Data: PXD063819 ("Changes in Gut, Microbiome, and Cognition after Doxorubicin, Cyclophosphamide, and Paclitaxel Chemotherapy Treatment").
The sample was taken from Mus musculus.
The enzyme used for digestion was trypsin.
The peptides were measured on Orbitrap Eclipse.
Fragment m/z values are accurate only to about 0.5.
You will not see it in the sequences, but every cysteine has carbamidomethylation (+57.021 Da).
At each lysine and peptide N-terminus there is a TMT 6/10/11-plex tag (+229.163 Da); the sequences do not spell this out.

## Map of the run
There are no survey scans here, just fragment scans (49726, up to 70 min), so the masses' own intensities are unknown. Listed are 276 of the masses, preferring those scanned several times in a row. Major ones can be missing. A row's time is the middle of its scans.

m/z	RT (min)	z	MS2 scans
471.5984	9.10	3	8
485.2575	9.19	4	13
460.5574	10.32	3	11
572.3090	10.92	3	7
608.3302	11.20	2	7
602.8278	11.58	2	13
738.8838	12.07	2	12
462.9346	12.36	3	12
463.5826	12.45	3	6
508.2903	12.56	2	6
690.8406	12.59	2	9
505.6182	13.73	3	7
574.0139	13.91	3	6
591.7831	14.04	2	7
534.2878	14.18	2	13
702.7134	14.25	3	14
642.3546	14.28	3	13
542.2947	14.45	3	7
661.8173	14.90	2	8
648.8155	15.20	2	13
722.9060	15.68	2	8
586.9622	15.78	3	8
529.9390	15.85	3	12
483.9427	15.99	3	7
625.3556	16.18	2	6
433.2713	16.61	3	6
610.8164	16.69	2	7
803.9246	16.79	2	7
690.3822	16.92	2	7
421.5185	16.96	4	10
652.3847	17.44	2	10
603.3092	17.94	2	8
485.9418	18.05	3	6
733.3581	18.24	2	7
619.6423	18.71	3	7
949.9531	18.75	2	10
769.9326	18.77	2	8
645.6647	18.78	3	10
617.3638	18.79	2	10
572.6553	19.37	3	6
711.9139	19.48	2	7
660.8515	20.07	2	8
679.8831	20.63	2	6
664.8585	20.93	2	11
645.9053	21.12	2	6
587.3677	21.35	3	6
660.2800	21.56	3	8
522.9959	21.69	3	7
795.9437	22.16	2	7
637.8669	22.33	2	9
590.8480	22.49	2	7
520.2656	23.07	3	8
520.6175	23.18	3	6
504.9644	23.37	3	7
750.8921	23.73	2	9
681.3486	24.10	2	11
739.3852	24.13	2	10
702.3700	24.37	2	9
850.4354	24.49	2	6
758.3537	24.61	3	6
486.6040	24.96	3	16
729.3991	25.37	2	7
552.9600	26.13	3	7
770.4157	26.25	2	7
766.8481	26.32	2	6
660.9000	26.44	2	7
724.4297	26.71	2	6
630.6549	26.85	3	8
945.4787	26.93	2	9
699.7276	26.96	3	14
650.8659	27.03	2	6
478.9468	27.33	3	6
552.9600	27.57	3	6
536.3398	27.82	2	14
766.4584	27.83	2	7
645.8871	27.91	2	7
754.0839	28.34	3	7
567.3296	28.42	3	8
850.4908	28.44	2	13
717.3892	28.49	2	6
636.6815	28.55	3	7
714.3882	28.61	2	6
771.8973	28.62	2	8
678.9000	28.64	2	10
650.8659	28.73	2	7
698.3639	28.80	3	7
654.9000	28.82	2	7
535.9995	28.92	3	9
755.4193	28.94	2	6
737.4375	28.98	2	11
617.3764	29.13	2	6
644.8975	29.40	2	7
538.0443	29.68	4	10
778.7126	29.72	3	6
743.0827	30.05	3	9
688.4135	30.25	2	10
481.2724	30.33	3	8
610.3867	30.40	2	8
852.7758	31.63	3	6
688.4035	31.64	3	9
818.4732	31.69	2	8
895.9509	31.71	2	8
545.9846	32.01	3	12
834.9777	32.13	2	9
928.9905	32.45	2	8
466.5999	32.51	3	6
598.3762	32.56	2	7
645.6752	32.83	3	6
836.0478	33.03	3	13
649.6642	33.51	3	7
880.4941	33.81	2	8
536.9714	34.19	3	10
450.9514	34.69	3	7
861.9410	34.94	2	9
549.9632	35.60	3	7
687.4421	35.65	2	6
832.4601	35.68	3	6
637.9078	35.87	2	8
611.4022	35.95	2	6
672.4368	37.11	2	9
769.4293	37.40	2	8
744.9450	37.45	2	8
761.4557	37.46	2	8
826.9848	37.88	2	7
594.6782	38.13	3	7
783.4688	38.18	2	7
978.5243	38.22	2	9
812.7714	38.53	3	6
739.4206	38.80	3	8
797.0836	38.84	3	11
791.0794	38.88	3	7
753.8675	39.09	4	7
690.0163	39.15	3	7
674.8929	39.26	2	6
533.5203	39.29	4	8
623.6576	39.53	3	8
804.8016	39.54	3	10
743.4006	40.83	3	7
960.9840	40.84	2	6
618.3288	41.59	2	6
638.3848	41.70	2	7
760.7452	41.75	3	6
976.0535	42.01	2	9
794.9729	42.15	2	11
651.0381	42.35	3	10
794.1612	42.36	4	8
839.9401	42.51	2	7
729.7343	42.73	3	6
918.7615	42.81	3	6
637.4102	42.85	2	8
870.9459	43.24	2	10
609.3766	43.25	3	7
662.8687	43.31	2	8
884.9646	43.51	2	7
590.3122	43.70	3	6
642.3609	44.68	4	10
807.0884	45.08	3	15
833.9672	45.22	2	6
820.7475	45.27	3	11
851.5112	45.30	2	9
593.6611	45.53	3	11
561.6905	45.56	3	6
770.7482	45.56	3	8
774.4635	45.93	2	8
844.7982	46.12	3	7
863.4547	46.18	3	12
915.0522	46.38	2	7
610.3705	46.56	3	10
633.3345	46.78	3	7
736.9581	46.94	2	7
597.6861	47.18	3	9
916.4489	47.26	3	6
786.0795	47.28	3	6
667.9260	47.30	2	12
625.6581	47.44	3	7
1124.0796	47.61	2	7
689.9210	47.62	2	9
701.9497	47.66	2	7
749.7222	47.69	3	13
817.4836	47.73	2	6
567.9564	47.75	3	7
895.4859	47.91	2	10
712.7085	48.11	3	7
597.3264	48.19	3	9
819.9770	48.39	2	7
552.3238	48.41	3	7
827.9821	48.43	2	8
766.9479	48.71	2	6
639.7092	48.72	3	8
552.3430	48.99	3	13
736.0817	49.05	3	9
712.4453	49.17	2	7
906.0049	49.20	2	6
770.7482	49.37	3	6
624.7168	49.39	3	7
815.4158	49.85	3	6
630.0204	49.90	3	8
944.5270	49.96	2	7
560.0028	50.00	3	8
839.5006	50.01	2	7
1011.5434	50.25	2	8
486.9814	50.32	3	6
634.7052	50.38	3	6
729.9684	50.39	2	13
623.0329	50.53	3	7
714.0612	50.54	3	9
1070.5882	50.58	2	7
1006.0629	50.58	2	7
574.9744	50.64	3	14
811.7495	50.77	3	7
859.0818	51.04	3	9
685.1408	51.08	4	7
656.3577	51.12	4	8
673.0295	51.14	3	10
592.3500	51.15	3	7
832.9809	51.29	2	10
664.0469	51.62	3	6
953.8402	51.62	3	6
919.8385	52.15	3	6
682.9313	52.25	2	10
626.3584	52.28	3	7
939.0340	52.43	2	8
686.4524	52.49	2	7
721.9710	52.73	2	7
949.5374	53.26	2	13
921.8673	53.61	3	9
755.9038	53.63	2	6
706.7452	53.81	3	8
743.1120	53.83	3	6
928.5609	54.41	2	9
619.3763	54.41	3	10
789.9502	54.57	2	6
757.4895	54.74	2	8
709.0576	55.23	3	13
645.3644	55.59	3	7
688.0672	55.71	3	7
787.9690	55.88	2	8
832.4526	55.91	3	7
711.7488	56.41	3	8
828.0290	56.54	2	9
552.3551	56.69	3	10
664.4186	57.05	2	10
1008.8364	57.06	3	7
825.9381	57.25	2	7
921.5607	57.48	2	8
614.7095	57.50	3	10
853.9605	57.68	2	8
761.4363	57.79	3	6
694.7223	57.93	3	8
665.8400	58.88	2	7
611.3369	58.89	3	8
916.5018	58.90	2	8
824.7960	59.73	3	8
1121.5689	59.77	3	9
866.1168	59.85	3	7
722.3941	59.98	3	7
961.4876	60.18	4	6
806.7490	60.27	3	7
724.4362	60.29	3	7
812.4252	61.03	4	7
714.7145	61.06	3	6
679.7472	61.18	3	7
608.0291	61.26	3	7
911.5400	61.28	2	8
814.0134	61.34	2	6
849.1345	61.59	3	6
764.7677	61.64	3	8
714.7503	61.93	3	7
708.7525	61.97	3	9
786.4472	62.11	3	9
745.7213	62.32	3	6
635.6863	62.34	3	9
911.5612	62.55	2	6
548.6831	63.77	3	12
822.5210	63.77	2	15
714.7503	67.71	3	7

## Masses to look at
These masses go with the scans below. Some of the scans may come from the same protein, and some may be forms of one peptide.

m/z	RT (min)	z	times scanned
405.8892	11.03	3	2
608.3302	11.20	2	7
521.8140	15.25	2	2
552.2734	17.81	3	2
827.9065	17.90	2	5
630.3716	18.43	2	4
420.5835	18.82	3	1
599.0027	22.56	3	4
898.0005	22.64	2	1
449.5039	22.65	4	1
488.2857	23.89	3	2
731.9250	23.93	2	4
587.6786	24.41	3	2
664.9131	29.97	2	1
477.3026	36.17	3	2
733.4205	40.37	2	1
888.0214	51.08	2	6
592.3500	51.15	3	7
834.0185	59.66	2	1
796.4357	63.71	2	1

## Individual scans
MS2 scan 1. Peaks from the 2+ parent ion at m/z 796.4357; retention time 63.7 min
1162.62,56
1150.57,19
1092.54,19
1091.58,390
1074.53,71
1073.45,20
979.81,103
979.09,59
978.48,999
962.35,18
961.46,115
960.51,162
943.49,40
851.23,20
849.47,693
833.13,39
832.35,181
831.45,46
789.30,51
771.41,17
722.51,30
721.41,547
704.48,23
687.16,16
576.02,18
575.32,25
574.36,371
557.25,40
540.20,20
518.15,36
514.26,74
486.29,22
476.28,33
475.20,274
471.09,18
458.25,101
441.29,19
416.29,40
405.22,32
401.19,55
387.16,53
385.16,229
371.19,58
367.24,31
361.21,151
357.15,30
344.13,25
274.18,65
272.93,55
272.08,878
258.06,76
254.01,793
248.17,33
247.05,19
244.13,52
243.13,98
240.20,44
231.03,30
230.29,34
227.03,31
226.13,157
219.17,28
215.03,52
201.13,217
Putative IDs: {"TVLSGSIM[Oxidation]QGTPR": "50%"}
Source protein: Nuclear receptor corepressor 1 (Ncor1, Q60974), if the peptide is right
Peak annotations: 254.01: y2-H2O | 272.08: y2

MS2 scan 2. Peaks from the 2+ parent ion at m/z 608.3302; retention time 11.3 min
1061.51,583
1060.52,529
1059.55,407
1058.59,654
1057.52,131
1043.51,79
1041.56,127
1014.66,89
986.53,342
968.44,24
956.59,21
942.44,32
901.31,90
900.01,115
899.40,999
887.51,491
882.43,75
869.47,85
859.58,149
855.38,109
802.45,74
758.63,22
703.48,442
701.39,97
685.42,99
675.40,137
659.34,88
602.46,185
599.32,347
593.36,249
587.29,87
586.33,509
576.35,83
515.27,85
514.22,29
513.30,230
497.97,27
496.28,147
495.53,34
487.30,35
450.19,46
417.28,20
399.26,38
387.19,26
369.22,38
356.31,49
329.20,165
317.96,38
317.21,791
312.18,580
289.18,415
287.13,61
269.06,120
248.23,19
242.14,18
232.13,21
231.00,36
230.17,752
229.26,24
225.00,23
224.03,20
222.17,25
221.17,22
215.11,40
Putative IDs: {"SPTSTPSPGR": "99%"}
Source protein: Sucrase-isomaltase, intestinal (Sis, F8VQM5)
Peak annotations: 215.11: y2-NH3 | 232.13: y2 | 289.18: a1 | 312.18: y3-NH3 | 317.21: b1 | 329.20: y3 | 399.26: y4-NH3 | 450.19: y9++ | 487.30: a3 | 496.28: y5-NH3 | 513.30: y5 | 514.22: y5 M+1 | 515.27: b3 | 599.32: prec-H2O++ | 602.46: b4 | 675.40: a5 | 685.42: b5-H2O | 701.39: y7 | 703.48: b5 | 802.45: y8 | 869.47: b7-H2O | 882.43: y9-NH3 | 887.51: b7 | 899.40: y9 | 956.59: a8 | 1041.56: b9

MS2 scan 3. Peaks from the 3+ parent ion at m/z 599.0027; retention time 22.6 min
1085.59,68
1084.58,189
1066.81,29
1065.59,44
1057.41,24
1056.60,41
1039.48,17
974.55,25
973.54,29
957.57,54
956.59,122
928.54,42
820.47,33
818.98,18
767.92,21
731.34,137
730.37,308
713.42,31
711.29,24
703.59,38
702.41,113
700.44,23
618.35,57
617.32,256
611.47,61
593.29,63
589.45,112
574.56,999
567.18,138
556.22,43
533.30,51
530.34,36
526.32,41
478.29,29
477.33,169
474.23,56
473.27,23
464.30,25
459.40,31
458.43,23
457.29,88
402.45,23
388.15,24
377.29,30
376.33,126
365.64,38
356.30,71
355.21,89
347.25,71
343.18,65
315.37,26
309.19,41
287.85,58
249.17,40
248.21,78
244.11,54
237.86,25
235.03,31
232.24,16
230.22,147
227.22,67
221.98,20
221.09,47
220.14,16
Putative IDs: {"INCIPEQHPTK": "99%"}
Source protein: Sucrase-isomaltase, intestinal (Sis, F8VQM5)
Peak annotations: 343.18: b1 | 376.33: y1 | 377.29: y1 M+1 | 457.29: b2 | 458.43: b2 M+1 | 459.40: y2-H2O | 477.33: y2 | 478.29: y2 M+1 | 533.30: y7++ | 574.56: y3 | 589.45: a3 or y8++ | 611.47: b8++ | 617.32: b3 | 618.35: b3 M+1 | 702.41: a4 | 713.42: b4-NH3 | 730.37: b4 | 731.34: b4 M+1 | 956.59: b6 | 957.57: b6 M+1 | 1065.59: y7 | 1084.58: b7 | 1085.59: b7 M+1

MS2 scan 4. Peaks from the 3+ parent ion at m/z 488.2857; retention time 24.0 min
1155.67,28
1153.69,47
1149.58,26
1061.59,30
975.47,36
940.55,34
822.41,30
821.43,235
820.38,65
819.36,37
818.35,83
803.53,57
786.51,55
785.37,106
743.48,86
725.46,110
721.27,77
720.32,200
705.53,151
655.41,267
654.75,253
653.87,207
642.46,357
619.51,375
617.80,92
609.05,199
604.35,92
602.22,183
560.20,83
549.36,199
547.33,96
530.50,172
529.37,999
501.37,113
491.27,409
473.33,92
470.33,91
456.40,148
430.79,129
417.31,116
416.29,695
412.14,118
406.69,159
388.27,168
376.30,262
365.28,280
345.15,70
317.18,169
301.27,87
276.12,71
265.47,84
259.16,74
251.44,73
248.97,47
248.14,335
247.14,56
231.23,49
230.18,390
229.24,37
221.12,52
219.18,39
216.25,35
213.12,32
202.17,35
Putative IDs: {"SVLLTTQSQTR": "99%"}
Source protein: Sucrase-isomaltase, intestinal (Sis, F8VQM5)
Peak annotations: 259.16: y2-NH3 | 276.12: y2 | 301.27: y5-H2O++ | 317.18: b1 | 388.27: a2 | 416.29: b2 | 417.31: b2 M+1 | 473.33: y4-H2O | 491.27: y4 | 501.37: a3 | 529.37: b3 | 619.51: y5 | 642.46: b4 | 720.32: y6 | 721.27: y6 M+1 | 725.46: b5-H2O | 743.48: b5 | 821.43: y7 | 822.41: y7 M+1

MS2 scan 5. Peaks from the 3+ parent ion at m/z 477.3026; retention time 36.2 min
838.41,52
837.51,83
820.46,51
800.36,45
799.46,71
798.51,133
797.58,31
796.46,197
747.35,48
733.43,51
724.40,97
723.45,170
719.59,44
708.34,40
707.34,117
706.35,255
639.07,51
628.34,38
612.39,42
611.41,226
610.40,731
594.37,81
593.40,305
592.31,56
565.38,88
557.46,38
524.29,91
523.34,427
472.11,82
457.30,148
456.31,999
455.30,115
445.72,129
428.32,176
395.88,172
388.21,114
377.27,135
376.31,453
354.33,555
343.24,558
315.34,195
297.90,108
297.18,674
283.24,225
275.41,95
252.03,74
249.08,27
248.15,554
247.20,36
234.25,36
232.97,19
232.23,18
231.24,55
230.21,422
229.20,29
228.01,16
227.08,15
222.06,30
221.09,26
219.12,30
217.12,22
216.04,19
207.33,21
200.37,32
Putative IDs: {"LIHNLSFK": "99%"}
Source protein: N-sulfoglucosamine sulfohydrolase (Sgsh, Q9JHK6)
Peak annotations: 297.18: b3++ | 315.34: a1 | 343.24: b1 | 354.33: b4++ | 376.31: y1 | 377.27: y1 M+1 | 428.32: a2 | 456.31: b2 | 457.30: b2 M+1 | 523.34: y2 | 524.29: y2 M+1 | 565.38: a3 | 592.31: y3-H2O | 593.40: b3 | 594.37: b3 M+1 | 610.40: y3 | 611.41: y3 M+1 | 723.45: y4 | 724.40: y4 M+1 | 837.51: y5 | 838.41: y5 M+1

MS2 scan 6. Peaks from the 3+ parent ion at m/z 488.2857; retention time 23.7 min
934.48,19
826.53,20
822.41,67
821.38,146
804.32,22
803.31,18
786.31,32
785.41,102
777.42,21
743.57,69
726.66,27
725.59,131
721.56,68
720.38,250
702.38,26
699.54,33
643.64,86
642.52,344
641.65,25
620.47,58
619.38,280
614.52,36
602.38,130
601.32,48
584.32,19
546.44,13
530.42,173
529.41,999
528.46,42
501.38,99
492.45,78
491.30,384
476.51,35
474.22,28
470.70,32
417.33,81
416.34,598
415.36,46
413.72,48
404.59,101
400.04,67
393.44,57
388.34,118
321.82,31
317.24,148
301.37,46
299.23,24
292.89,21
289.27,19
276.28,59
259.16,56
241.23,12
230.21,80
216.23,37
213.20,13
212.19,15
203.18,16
The same precursor as scan 4 and at about the same time. Shared peaks include scan 4's b3, b4, b5, y2, y4, y5, y6 and y7.
Putative IDs: {"SVLLTTQSQTR": "99%"}
Source protein: Sucrase-isomaltase, intestinal (Sis, F8VQM5)
Peak annotations: 259.16: y2-NH3 | 276.28: y2 | 317.24: b1 | 388.34: a2 | 416.34: b2 | 417.33: b2 M+1 | 491.30: y4 | 492.45: y4 M+1 | 501.38: a3 | 529.41: b3 | 601.32: y5-H2O | 602.38: y5-NH3 | 614.52: a4 | 619.38: y5 | 620.47: y5 M+1 | 642.52: b4 | 643.64: b4 M+1 | 702.38: y6-H2O | 720.38: y6 | 721.56: y6 M+1 | 725.59: b5-H2O | 726.66: b5-H2O M+1 | 743.57: b5 | 821.38: y7 | 822.41: y7 M+1 | 934.48: y8

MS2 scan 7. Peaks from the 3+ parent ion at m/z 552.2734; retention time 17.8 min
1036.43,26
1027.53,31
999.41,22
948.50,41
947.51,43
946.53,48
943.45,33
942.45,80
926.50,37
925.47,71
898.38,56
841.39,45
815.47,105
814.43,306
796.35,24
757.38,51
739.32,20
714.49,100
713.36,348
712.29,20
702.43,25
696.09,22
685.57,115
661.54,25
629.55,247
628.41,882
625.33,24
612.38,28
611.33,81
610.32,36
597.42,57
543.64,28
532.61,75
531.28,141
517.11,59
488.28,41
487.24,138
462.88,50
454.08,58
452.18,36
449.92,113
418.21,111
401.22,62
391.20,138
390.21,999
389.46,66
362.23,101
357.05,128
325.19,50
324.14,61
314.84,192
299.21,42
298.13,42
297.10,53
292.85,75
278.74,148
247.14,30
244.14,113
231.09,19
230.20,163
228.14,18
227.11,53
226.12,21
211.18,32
Putative IDs: {"CPPEQGEPLNER": "99%"}
Source protein: Sucrase-isomaltase, intestinal (Sis, F8VQM5)
Peak annotations: 244.14: b2++ | 314.84: y5++ | 362.23: a1 | 390.21: b1 | 391.20: b1 M+1 | 401.22: y3-NH3 | 418.21: y3 | 449.92: b6++ | 487.24: b2 | 488.28: b2 M+1 | 531.28: y4 | 611.33: y5-NH3 | 612.38: y5-NH3 M+1 | 628.41: y5 | 629.55: y5 M+1 | 713.36: b4 | 714.49: b4 M+1 | 757.38: y6 | 796.35: y7-H2O | 814.43: y7 | 815.47: y7 M+1 | 841.39: b5 | 898.38: b6 | 925.47: y8-NH3 | 926.50: y8-NH3 M+1 | 942.45: y8 | 943.45: y8 M+1 | 1027.53: b7

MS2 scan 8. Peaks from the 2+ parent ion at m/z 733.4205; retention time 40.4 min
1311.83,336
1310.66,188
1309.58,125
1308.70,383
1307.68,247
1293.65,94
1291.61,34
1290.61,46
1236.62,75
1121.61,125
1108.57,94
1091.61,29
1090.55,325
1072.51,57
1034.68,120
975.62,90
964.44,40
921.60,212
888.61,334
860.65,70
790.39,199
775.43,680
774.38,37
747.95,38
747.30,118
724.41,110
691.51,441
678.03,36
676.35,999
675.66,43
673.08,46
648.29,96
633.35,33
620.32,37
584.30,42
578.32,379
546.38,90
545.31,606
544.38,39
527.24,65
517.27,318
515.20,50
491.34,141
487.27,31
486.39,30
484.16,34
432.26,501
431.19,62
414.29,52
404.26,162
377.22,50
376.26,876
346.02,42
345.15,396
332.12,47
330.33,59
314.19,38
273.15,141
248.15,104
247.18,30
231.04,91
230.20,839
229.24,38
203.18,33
Putative IDs: {"DSLMVLSDK": "99%"}
Source protein: Cyclic GMP-AMP phosphodiesterase SMPDL3A (Smpdl3a, P70158)
Peak annotations: 345.15: b1 | 376.26: y1 | 377.22: y1 M+1 | 404.26: a2 | 414.29: b2-H2O | 432.26: b2 | 491.34: y2 | 517.27: a3 | 527.24: b3-H2O | 545.31: b3 | 546.38: b3 M+1 | 578.32: y3 | 648.29: a4 | 676.35: b4 | 691.51: y4 | 724.41: prec-H2O++ | 775.43: b5 | 790.39: y5 | 888.61: b6 | 921.60: y6 | 975.62: b7 | 1034.68: y7 | 1072.51: b8-H2O | 1090.55: b8 | 1091.61: b8 M+1 | 1121.61: y8

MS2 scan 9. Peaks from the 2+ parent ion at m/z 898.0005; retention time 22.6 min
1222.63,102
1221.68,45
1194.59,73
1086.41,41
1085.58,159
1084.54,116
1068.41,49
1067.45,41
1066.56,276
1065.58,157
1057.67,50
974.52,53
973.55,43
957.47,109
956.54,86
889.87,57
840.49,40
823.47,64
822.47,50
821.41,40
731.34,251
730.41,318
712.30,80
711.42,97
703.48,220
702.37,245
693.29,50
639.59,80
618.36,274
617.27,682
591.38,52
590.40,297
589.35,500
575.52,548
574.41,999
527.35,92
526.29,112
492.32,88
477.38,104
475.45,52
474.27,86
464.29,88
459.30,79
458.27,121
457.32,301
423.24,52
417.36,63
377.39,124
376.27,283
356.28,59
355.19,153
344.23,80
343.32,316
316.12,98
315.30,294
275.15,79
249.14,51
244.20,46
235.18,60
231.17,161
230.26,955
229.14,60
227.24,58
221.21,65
The same neutral mass as scan 3, at another charge and at about the same time. Recurring here: scan 3's b3, b4, b6, b7, y1, y2, y3 and y7.
Putative IDs: {"INCIPEQHPTK": "99%"}
Source protein: Sucrase-isomaltase, intestinal (Sis, F8VQM5)
Peak annotations: 315.30: a1 | 343.32: b1 | 376.27: y1 | 457.32: b2 | 458.27: b2 M+1 | 477.38: y2 | 574.41: y3 | 589.35: a3 | 617.27: b3 | 618.36: b3 M+1 | 702.37: a4 | 711.42: y4 | 730.41: b4 | 821.41: y5-H2O | 822.47: y5-NH3 | 956.54: b6 | 1065.58: y7 | 1066.56: b7-H2O | 1084.54: b7 | 1221.68: b8

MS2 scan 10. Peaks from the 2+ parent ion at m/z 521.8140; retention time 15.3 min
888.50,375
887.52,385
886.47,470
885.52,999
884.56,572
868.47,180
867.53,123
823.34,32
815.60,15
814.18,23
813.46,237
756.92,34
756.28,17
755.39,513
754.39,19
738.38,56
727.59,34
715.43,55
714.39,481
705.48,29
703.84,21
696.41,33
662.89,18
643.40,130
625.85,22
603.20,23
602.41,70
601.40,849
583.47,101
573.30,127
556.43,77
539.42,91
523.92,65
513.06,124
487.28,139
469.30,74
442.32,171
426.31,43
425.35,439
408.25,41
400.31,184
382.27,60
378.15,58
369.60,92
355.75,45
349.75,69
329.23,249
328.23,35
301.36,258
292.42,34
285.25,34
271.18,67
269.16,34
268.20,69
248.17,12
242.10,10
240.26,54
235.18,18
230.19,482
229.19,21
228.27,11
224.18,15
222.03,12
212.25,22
Putative IDs: {"VASNPGLR": "99%"}
Source protein: Cyclic GMP-AMP phosphodiesterase SMPDL3A (Smpdl3a, P70158)
Peak annotations: 271.18: y2-NH3 | 301.36: a1 | 328.23: y3-NH3 | 329.23: b1 | 382.27: b2-H2O | 400.31: b2 | 442.32: y4 | 469.30: b3-H2O | 487.28: b3 | 513.06: prec-H2O++ | 556.43: y5 | 583.47: b4-H2O | 601.40: b4 | 602.41: b4 M+1 | 643.40: y6 | 696.41: y7-H2O | 714.39: y7 | 715.43: y7 M+1 | 738.38: b6-NH3 | 755.39: b6 | 756.28: b6 M+1 | 868.47: b7

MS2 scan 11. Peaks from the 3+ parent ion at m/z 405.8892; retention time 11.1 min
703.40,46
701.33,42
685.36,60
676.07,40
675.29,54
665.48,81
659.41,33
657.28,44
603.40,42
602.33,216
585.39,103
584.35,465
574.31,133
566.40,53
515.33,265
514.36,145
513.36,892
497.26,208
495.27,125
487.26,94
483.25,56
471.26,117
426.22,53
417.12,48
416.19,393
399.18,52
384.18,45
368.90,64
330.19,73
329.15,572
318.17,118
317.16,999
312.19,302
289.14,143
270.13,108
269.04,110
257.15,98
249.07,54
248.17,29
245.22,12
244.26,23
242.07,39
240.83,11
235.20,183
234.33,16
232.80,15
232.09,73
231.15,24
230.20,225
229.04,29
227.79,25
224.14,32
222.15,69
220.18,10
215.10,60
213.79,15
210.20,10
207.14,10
Same neutral mass as scan 2, in a different charge state and at about the same time. Shared peaks include scan 2's b1, b3, b4, b5, y2, y3, y5 and y7.
Putative IDs: {"SPTSTPSPGR": "99%"}
Source protein: Sucrase-isomaltase, intestinal (Sis, F8VQM5)
Peak annotations: 215.10: y2-NH3 | 232.09: y2 | 257.15: y5++ | 289.14: a1 | 317.16: b1 | 329.15: y3 | 399.18: y4-NH3 | 416.19: y4 | 417.12: y4 M+1 | 487.26: a3 | 495.27: y5-H2O | 497.26: b3-H2O | 513.36: y5 | 514.36: y5 M+1 | 515.33: b3 | 574.31: a4 | 584.35: b4-H2O | 585.39: b4-H2O M+1 | 602.33: b4 | 603.40: b4 M+1 | 685.36: b5-H2O | 701.33: y7 | 703.40: b5

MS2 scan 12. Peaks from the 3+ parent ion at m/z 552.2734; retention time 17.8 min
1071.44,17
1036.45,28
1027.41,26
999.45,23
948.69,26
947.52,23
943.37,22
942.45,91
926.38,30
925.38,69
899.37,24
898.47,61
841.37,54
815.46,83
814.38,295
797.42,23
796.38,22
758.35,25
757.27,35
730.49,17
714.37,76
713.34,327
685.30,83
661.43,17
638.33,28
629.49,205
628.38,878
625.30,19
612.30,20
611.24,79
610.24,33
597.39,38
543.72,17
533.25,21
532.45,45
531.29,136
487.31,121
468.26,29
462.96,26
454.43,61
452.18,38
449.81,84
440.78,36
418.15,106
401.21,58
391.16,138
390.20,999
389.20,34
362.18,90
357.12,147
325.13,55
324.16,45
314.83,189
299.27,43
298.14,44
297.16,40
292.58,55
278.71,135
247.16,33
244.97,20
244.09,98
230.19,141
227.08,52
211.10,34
The same precursor as scan 7 and at about the same time. Shared peaks include scan 7's b6++, b7, y3, y4, y5, y5++, y7 and y8.
Putative IDs: {"CPPEQGEPLNER": "99%"}
Source protein: Sucrase-isomaltase, intestinal (Sis, F8VQM5)
Peak annotations: 244.09: b2++ | 314.83: y5++ | 362.18: a1 | 390.20: b1 | 391.16: b1 M+1 | 401.21: y3-NH3 | 418.15: y3 | 449.81: b6++ | 487.31: b2 | 531.29: y4 | 532.45: y4 M+1 | 628.38: y5 | 629.49: y5 M+1 | 685.30: a4 | 713.34: b4 | 714.37: b4 M+1 | 796.38: y7-H2O | 797.42: y7-NH3 | 814.38: y7 | 815.46: y7 M+1 | 841.37: b5 | 898.47: b6 | 899.37: b6 M+1 | 942.45: y8 | 943.37: y8 M+1 | 1027.41: b7 | 1071.44: y9

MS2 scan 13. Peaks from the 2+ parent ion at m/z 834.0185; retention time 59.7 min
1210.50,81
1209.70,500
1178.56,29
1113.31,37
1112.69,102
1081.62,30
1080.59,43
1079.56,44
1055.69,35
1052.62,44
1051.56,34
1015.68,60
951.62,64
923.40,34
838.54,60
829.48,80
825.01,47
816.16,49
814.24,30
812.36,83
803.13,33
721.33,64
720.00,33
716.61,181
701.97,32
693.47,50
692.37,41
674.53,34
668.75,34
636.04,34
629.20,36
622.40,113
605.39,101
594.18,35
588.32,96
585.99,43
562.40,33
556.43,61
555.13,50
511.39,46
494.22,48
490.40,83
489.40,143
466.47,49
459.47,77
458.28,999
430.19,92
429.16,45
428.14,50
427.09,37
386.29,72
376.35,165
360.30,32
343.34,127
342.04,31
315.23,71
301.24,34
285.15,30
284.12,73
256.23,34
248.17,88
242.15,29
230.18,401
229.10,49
Putative IDs: {"LDPPWIQVLK": "99%"}
Source protein: Low affinity immunoglobulin gamma Fc region receptor III (Fcgr3, P08508)
Peak annotations: 315.23: a1 | 343.34: b1 | 376.35: y1 | 430.19: a2 | 458.28: b2 | 459.47: b2 M+1 | 489.40: y2 | 588.32: y3 | 605.39: y8++ | 716.61: y4 | 829.48: y5 | 838.54: b5 | 951.62: b6 | 1015.68: y6 | 1079.56: b7 | 1112.69: y7 | 1209.70: y8

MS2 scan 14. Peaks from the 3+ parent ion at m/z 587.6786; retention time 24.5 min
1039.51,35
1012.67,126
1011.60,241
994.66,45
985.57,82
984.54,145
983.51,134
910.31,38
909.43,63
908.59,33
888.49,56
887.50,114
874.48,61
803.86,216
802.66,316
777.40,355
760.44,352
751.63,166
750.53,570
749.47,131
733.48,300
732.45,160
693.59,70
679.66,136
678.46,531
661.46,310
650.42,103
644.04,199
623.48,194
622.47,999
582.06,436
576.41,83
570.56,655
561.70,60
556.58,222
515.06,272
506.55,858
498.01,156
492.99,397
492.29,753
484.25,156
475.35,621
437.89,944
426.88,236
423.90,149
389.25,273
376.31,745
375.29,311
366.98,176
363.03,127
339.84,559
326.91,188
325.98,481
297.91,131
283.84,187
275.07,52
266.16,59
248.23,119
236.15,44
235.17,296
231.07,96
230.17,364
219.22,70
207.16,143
Putative IDs: {"RYEVPHQFVK": "99%"}
Source protein: Sucrase-isomaltase, intestinal (Sis, F8VQM5)
Peak annotations: 275.07: b2++ | 339.84: b3++ | 376.31: y1 | 389.25: b4++ | 437.89: b5++ | 475.35: y2 | 492.99: y6++ | 506.55: b6++ | 570.56: b7++ | 582.06: prec-H2O+++ | 622.47: y3 | 623.48: y3 M+1 | 644.04: b8++ | 650.42: a3 | 678.46: b3 | 693.59: b9++ | 732.45: y4-H2O | 733.48: y4-NH3 | 749.47: a4 | 750.53: y4 | 751.63: y4 M+1 | 760.44: b4-NH3 | 777.40: b4 | 874.48: b5 | 887.50: y5 | 888.49: y5 M+1 | 984.54: y6 | 985.57: y6 M+1 | 994.66: b6-NH3 | 1011.60: b6 | 1012.67: b6 M+1

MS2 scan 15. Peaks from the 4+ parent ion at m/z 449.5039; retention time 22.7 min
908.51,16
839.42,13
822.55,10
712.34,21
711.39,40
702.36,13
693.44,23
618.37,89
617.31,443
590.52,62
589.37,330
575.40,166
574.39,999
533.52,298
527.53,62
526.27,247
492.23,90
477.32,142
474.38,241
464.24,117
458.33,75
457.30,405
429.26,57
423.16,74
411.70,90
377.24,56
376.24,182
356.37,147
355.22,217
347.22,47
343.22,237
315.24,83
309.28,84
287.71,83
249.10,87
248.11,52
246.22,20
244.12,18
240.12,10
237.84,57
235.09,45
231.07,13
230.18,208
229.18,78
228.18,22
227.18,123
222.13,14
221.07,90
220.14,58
The same neutral mass as scan 9, at another charge and at about the same time. The peaks in common include scan 9's b1, b2, b3, y1, y2, y3 and y4.
Putative IDs: {"INCIPEQHPTK": "99%"}
Source protein: Sucrase-isomaltase, intestinal (Sis, F8VQM5)
Peak annotations: 229.18: b2++ | 287.71: y3++ | 309.28: b3++ | 315.24: a1 | 343.22: b1 | 376.24: y1 | 377.24: y1 M+1 | 411.70: y5-NH3++ or y5-H2O++ | 429.26: a2 | 457.30: b2 | 458.33: b2 M+1 | 477.32: y2 | 533.52: y7++ | 574.39: y3 | 575.40: y3 M+1 | 589.37: a3 | 617.31: b3 | 618.37: b3 M+1 | 693.44: y4-H2O | 711.39: y4 | 839.42: y5

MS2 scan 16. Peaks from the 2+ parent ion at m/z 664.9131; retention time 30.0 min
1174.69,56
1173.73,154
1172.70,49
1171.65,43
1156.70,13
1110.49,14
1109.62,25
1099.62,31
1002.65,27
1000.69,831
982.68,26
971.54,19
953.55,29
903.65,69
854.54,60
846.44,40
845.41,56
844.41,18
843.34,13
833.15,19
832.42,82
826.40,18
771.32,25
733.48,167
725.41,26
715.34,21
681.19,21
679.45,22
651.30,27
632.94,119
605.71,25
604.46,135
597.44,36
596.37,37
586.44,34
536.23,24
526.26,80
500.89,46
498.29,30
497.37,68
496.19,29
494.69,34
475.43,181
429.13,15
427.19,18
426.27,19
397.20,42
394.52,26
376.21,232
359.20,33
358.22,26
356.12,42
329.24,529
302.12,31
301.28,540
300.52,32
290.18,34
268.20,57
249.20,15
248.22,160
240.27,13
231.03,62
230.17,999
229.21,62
Putative IDs: {"VPAVEEVK": "99%"}
Source protein: Sucrase-isomaltase, intestinal (Sis, F8VQM5)
Peak annotations: 301.28: a1 | 329.24: b1 | 359.20: y1-NH3 | 376.21: y1 | 475.43: y2 | 497.37: b3 | 498.29: b3 M+1 | 500.89: y7++ | 586.44: y3-H2O | 596.37: b4 | 604.46: y3 | 725.41: b5 | 733.48: y4 | 832.42: y5 | 854.54: b6 | 903.65: y6 | 953.55: b7 | 982.68: y7-H2O | 1000.69: y7

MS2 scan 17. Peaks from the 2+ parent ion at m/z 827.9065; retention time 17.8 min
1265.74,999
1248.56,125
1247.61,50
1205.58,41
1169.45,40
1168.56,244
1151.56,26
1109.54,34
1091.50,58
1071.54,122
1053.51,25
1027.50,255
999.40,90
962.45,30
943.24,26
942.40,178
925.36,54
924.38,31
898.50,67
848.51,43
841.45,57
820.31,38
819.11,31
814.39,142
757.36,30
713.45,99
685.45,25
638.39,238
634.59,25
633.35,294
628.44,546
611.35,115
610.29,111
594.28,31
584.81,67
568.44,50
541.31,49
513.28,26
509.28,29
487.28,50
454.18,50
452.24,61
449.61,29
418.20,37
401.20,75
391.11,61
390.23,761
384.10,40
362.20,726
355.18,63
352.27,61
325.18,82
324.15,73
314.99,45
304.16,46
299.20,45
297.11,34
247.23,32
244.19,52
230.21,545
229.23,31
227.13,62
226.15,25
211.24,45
The same neutral mass as scan 7, at another charge and at about the same time. Recurring here: that scan's b5, b6, b7, y3, y5, y6, y7 and y8.
Putative IDs: {"CPPEQGEPLNER": "99%"}
Source protein: Sucrase-isomaltase, intestinal (Sis, F8VQM5)
Peak annotations: 304.16: y2 | 362.20: a1 | 390.23: b1 | 391.11: b1 M+1 | 401.20: y3-NH3 | 418.20: y3 | 487.28: b2 | 513.28: y4-H2O | 584.81: y10++ | 610.29: y5-H2O | 611.35: y5-NH3 | 628.44: y5 | 633.35: y11++ | 685.45: a4 | 713.45: b4 | 757.36: y6 | 814.39: y7 | 819.11: prec-H2O++ | 841.45: b5 | 898.50: b6 | 942.40: y8 | 943.24: y8 M+1 | 1027.50: b7 | 1053.51: y9-H2O | 1071.54: y9 | 1151.56: y10-NH3 | 1168.56: y10 | 1169.45: y10 M+1 | 1247.61: y11-H2O | 1248.56: y11-NH3 | 1265.74: y11

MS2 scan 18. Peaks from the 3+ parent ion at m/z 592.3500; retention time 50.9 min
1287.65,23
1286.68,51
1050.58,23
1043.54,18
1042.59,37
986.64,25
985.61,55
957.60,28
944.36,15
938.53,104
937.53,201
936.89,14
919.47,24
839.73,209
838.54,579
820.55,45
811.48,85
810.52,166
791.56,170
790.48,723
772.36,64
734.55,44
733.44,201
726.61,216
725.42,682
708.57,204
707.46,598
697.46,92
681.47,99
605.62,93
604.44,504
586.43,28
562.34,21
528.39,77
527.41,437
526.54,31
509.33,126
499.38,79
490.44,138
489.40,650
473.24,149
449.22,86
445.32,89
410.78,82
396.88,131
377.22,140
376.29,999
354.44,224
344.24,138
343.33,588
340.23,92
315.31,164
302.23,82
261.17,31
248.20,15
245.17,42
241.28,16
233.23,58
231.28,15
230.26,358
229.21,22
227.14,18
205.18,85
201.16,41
Putative IDs: {"IPSPTLFGEDIK": "99%"}
Source protein: Sucrase-isomaltase, intestinal (Sis, F8VQM5)
Peak annotations: 245.17: y2++ | 315.31: a1 | 343.33: b1 | 376.29: y1 | 377.22: y1 M+1 | 410.78: b6-H2O++ | 489.40: y2 | 490.44: y2 M+1 | 499.38: a3 | 509.33: b3-H2O | 527.41: b3 | 528.39: b3 M+1 | 604.44: y3 | 605.62: y3 M+1 | 697.46: a5 | 707.46: b5-H2O | 708.57: b5-H2O M+1 | 725.42: b5 | 726.61: b5 M+1 | 733.44: y4 | 734.55: y4 M+1 | 790.48: y5 | 791.56: y5 M+1 | 820.55: b6-H2O | 838.54: b6 | 839.73: b6 M+1 | 919.47: y6-H2O | 937.53: y6 | 938.53: y6 M+1 | 985.61: b7 | 986.64: b7 M+1 | 1042.59: b8 | 1043.54: b8 M+1 | 1050.58: y7 | 1286.68: b10 | 1287.65: b10 M+1

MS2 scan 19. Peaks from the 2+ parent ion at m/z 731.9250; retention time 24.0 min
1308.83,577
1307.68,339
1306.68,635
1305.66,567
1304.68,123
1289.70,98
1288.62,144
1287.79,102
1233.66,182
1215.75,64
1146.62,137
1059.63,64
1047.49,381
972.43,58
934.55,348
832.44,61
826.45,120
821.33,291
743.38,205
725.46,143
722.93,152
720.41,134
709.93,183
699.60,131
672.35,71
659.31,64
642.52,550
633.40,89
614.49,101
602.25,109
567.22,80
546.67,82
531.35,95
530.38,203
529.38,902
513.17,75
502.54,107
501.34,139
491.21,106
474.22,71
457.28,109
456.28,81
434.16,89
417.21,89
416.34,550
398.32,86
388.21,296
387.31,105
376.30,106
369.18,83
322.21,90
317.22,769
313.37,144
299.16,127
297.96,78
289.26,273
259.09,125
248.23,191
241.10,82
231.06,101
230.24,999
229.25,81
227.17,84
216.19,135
The same neutral mass as scan 4, at another charge and at about the same time. The peaks in common include that scan's b1, b2, b3, b4, b5, y4, y6 and y7.
Putative IDs: {"SVLLTTQSQTR": "99%"}
Source protein: Sucrase-isomaltase, intestinal (Sis, F8VQM5)
Peak annotations: 259.09: y2-NH3 | 289.26: a1 | 317.22: b1 | 388.21: a2 | 398.32: b2-H2O | 416.34: b2 | 417.21: b2 M+1 | 474.22: y4-NH3 | 491.21: y4 | 501.34: a3 | 529.38: b3 | 530.38: b3 M+1 | 602.25: y5-NH3 | 614.49: a4 | 642.52: b4 | 720.41: y6 | 722.93: prec-H2O++ | 725.46: b5-H2O | 743.38: b5 | 821.33: y7 | 826.45: b6-H2O | 934.55: y8 | 972.43: b7 | 1047.49: y9 | 1059.63: b8 | 1146.62: y10 | 1288.62: b10 | 1289.70: b10 M+1

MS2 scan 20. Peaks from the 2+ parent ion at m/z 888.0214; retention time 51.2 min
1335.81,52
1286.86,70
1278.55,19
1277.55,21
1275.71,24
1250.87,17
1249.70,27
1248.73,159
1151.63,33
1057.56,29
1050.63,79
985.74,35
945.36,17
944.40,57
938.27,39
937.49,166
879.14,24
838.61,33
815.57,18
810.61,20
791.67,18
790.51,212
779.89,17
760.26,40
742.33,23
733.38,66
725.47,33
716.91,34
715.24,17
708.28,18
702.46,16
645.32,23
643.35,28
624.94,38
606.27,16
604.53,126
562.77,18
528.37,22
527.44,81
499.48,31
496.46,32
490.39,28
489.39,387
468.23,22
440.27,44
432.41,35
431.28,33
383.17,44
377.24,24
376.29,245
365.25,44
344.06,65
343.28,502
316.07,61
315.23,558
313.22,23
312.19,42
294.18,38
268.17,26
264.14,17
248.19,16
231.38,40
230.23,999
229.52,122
Same neutral mass as scan 18, in a different charge state and at about the same time. The peaks in common include that scan's b10, y1, y2, y3, y4, y5, y6 and y7.
Putative IDs: {"IPSPTLFGEDIK": "99%"}
Source protein: Sucrase-isomaltase, intestinal (Sis, F8VQM5)
Peak annotations: 315.23: a1 | 343.28: b1 | 376.29: y1 | 377.24: y1 M+1 | 440.27: b2 | 489.39: y2 | 490.39: y2 M+1 | 499.48: a3 | 527.44: b3 | 528.37: b3 M+1 | 604.53: y3 | 624.94: y9++ | 716.91: y11++ | 725.47: b5 | 733.38: y4 | 790.51: y5 | 791.67: y5 M+1 | 810.61: a6 | 838.61: b6 | 879.14: prec-H2O++ | 937.49: y6 | 985.74: b7 | 1050.63: y7 | 1151.63: y8 | 1248.73: y9 | 1249.70: y9 M+1 | 1286.86: b10 | 1335.81: y10

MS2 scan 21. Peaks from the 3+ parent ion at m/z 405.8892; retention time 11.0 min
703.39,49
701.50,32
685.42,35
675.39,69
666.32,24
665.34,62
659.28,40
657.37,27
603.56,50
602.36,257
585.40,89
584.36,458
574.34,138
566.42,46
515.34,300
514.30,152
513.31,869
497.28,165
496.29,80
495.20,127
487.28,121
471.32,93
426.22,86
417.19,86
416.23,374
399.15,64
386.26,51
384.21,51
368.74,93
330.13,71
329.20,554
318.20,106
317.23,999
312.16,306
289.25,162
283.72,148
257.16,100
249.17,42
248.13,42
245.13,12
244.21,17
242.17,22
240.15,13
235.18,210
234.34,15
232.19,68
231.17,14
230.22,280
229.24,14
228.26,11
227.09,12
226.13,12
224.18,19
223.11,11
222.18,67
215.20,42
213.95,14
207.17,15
The same precursor as scan 11 and at about the same time. The peaks in common include that scan's b4, b5, y2, y3, y4, y5, y5++ and y7.
Putative IDs: {"SPTSTPSPGR": "99%"}
Source protein: Sucrase-isomaltase, intestinal (Sis, F8VQM5)
Peak annotations: 215.20: y2-NH3 | 232.19: y2 | 257.16: y5++ | 289.25: a1 | 312.16: y3-NH3 | 317.23: b1 | 329.20: y3 | 386.26: a2 | 416.23: y4 | 417.19: y4 M+1 | 487.28: a3 | 497.28: b3-H2O | 513.31: y5 | 514.30: y5 M+1 | 515.34: b3 | 574.34: a4 | 584.36: b4-H2O | 585.40: b4-H2O M+1 | 602.36: b4 | 685.42: b5-H2O | 701.50: y7 | 703.39: b5

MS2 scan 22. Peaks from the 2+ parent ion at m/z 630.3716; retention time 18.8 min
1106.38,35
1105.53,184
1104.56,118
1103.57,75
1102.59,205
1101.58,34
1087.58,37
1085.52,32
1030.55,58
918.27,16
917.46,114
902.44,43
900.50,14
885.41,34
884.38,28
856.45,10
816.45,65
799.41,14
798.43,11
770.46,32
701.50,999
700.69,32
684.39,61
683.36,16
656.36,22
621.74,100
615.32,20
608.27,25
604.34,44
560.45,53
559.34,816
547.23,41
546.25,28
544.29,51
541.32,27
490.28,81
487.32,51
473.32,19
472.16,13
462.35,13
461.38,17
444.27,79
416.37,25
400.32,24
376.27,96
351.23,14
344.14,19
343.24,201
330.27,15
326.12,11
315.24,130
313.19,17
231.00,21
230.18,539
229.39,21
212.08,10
Putative IDs: {"LTDPNNK": "99%"}
Source protein: Sucrase-isomaltase, intestinal (Sis, F8VQM5)
Peak annotations: 315.24: a1 | 343.24: b1 | 376.27: y1 | 416.37: a2 | 444.27: b2 | 490.28: y2 | 541.32: b3-H2O | 559.34: b3 | 560.45: b3 M+1 | 604.34: y3 | 656.36: b4 | 684.39: y4-NH3 | 701.50: y4 | 770.46: b5 | 798.43: y5-H2O | 816.45: y5 | 884.38: b6 | 917.46: y6 | 918.27: y6 M+1

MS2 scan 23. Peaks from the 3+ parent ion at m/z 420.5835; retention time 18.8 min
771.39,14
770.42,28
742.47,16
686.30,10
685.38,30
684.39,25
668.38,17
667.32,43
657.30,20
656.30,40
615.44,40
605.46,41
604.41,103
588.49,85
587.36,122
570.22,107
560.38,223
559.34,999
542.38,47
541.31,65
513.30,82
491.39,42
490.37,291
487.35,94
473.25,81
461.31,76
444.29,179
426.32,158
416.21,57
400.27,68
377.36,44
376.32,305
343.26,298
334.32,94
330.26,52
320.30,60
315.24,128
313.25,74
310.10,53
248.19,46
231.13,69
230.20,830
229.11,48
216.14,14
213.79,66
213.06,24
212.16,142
Same neutral mass as scan 22, in a different charge state and at about the same time. Shared peaks include that scan's b1, b2, b3, b5, y1, y2 and y3.
Putative IDs: {"LTDPNNK": "99%"}
Source protein: Sucrase-isomaltase, intestinal (Sis, F8VQM5)
Peak annotations: 315.24: a1 | 343.26: b1 | 376.32: y1 | 377.36: y1 M+1 | 426.32: b2-H2O | 444.29: b2 | 473.25: y2-NH3 | 490.37: y2 | 491.39: y2 M+1 | 541.31: b3-H2O | 559.34: b3 | 560.38: b3 M+1 | 587.36: y3-NH3 | 604.41: y3 | 605.46: y3 M+1 | 684.39: y4-NH3 | 770.42: b5 | 771.39: b5 M+1

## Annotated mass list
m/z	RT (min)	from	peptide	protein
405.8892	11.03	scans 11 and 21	SPTSTPSPGR	Sis
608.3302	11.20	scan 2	SPTSTPSPGR	Sis
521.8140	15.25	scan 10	VASNPGLR	Smpdl3a
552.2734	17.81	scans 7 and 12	CPPEQGEPLNER	Sis
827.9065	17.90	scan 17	CPPEQGEPLNER	Sis
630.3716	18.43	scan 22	LTDPNNK	Sis
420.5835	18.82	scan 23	LTDPNNK	Sis
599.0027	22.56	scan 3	INCIPEQHPTK	Sis
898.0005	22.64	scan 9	INCIPEQHPTK	Sis
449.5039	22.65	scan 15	INCIPEQHPTK	Sis
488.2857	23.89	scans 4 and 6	SVLLTTQSQTR	Sis
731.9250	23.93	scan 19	SVLLTTQSQTR	Sis
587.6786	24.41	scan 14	RYEVPHQFVK	Sis
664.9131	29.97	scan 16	VPAVEEVK	Sis
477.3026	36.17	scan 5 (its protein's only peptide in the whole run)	LIHNLSFK	Sgsh (rests on one peptide)
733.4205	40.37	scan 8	DSLMVLSDK	Smpdl3a
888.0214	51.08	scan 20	IPSPTLFGEDIK	Sis
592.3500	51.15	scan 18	IPSPTLFGEDIK	Sis
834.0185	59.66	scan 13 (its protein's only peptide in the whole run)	LDPPWIQVLK	Fcgr3 (rests on one peptide)
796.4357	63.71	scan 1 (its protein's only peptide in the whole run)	TVLSGSIM[Oxidation]QGTPR (uncertain)	Ncor1, if the peptide is right (rests on one peptide)

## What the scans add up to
- Scans 2, 3, 4, 6, 7, 9, 11, 12, 14, 15, 16, 17, 18, 19, 20, 21, 22 and 23: 8 peptides of Sucrase-isomaltase, intestinal (Sis, F8VQM5). These scans cover residues 35-75, 123-145 and 152-168 of its 1818 residues.
- Scans 8 and 10: 2 peptides of Cyclic GMP-AMP phosphodiesterase SMPDL3A (Smpdl3a, P70158). These scans cover residues 194-201 and 294-302 of its 445 residues.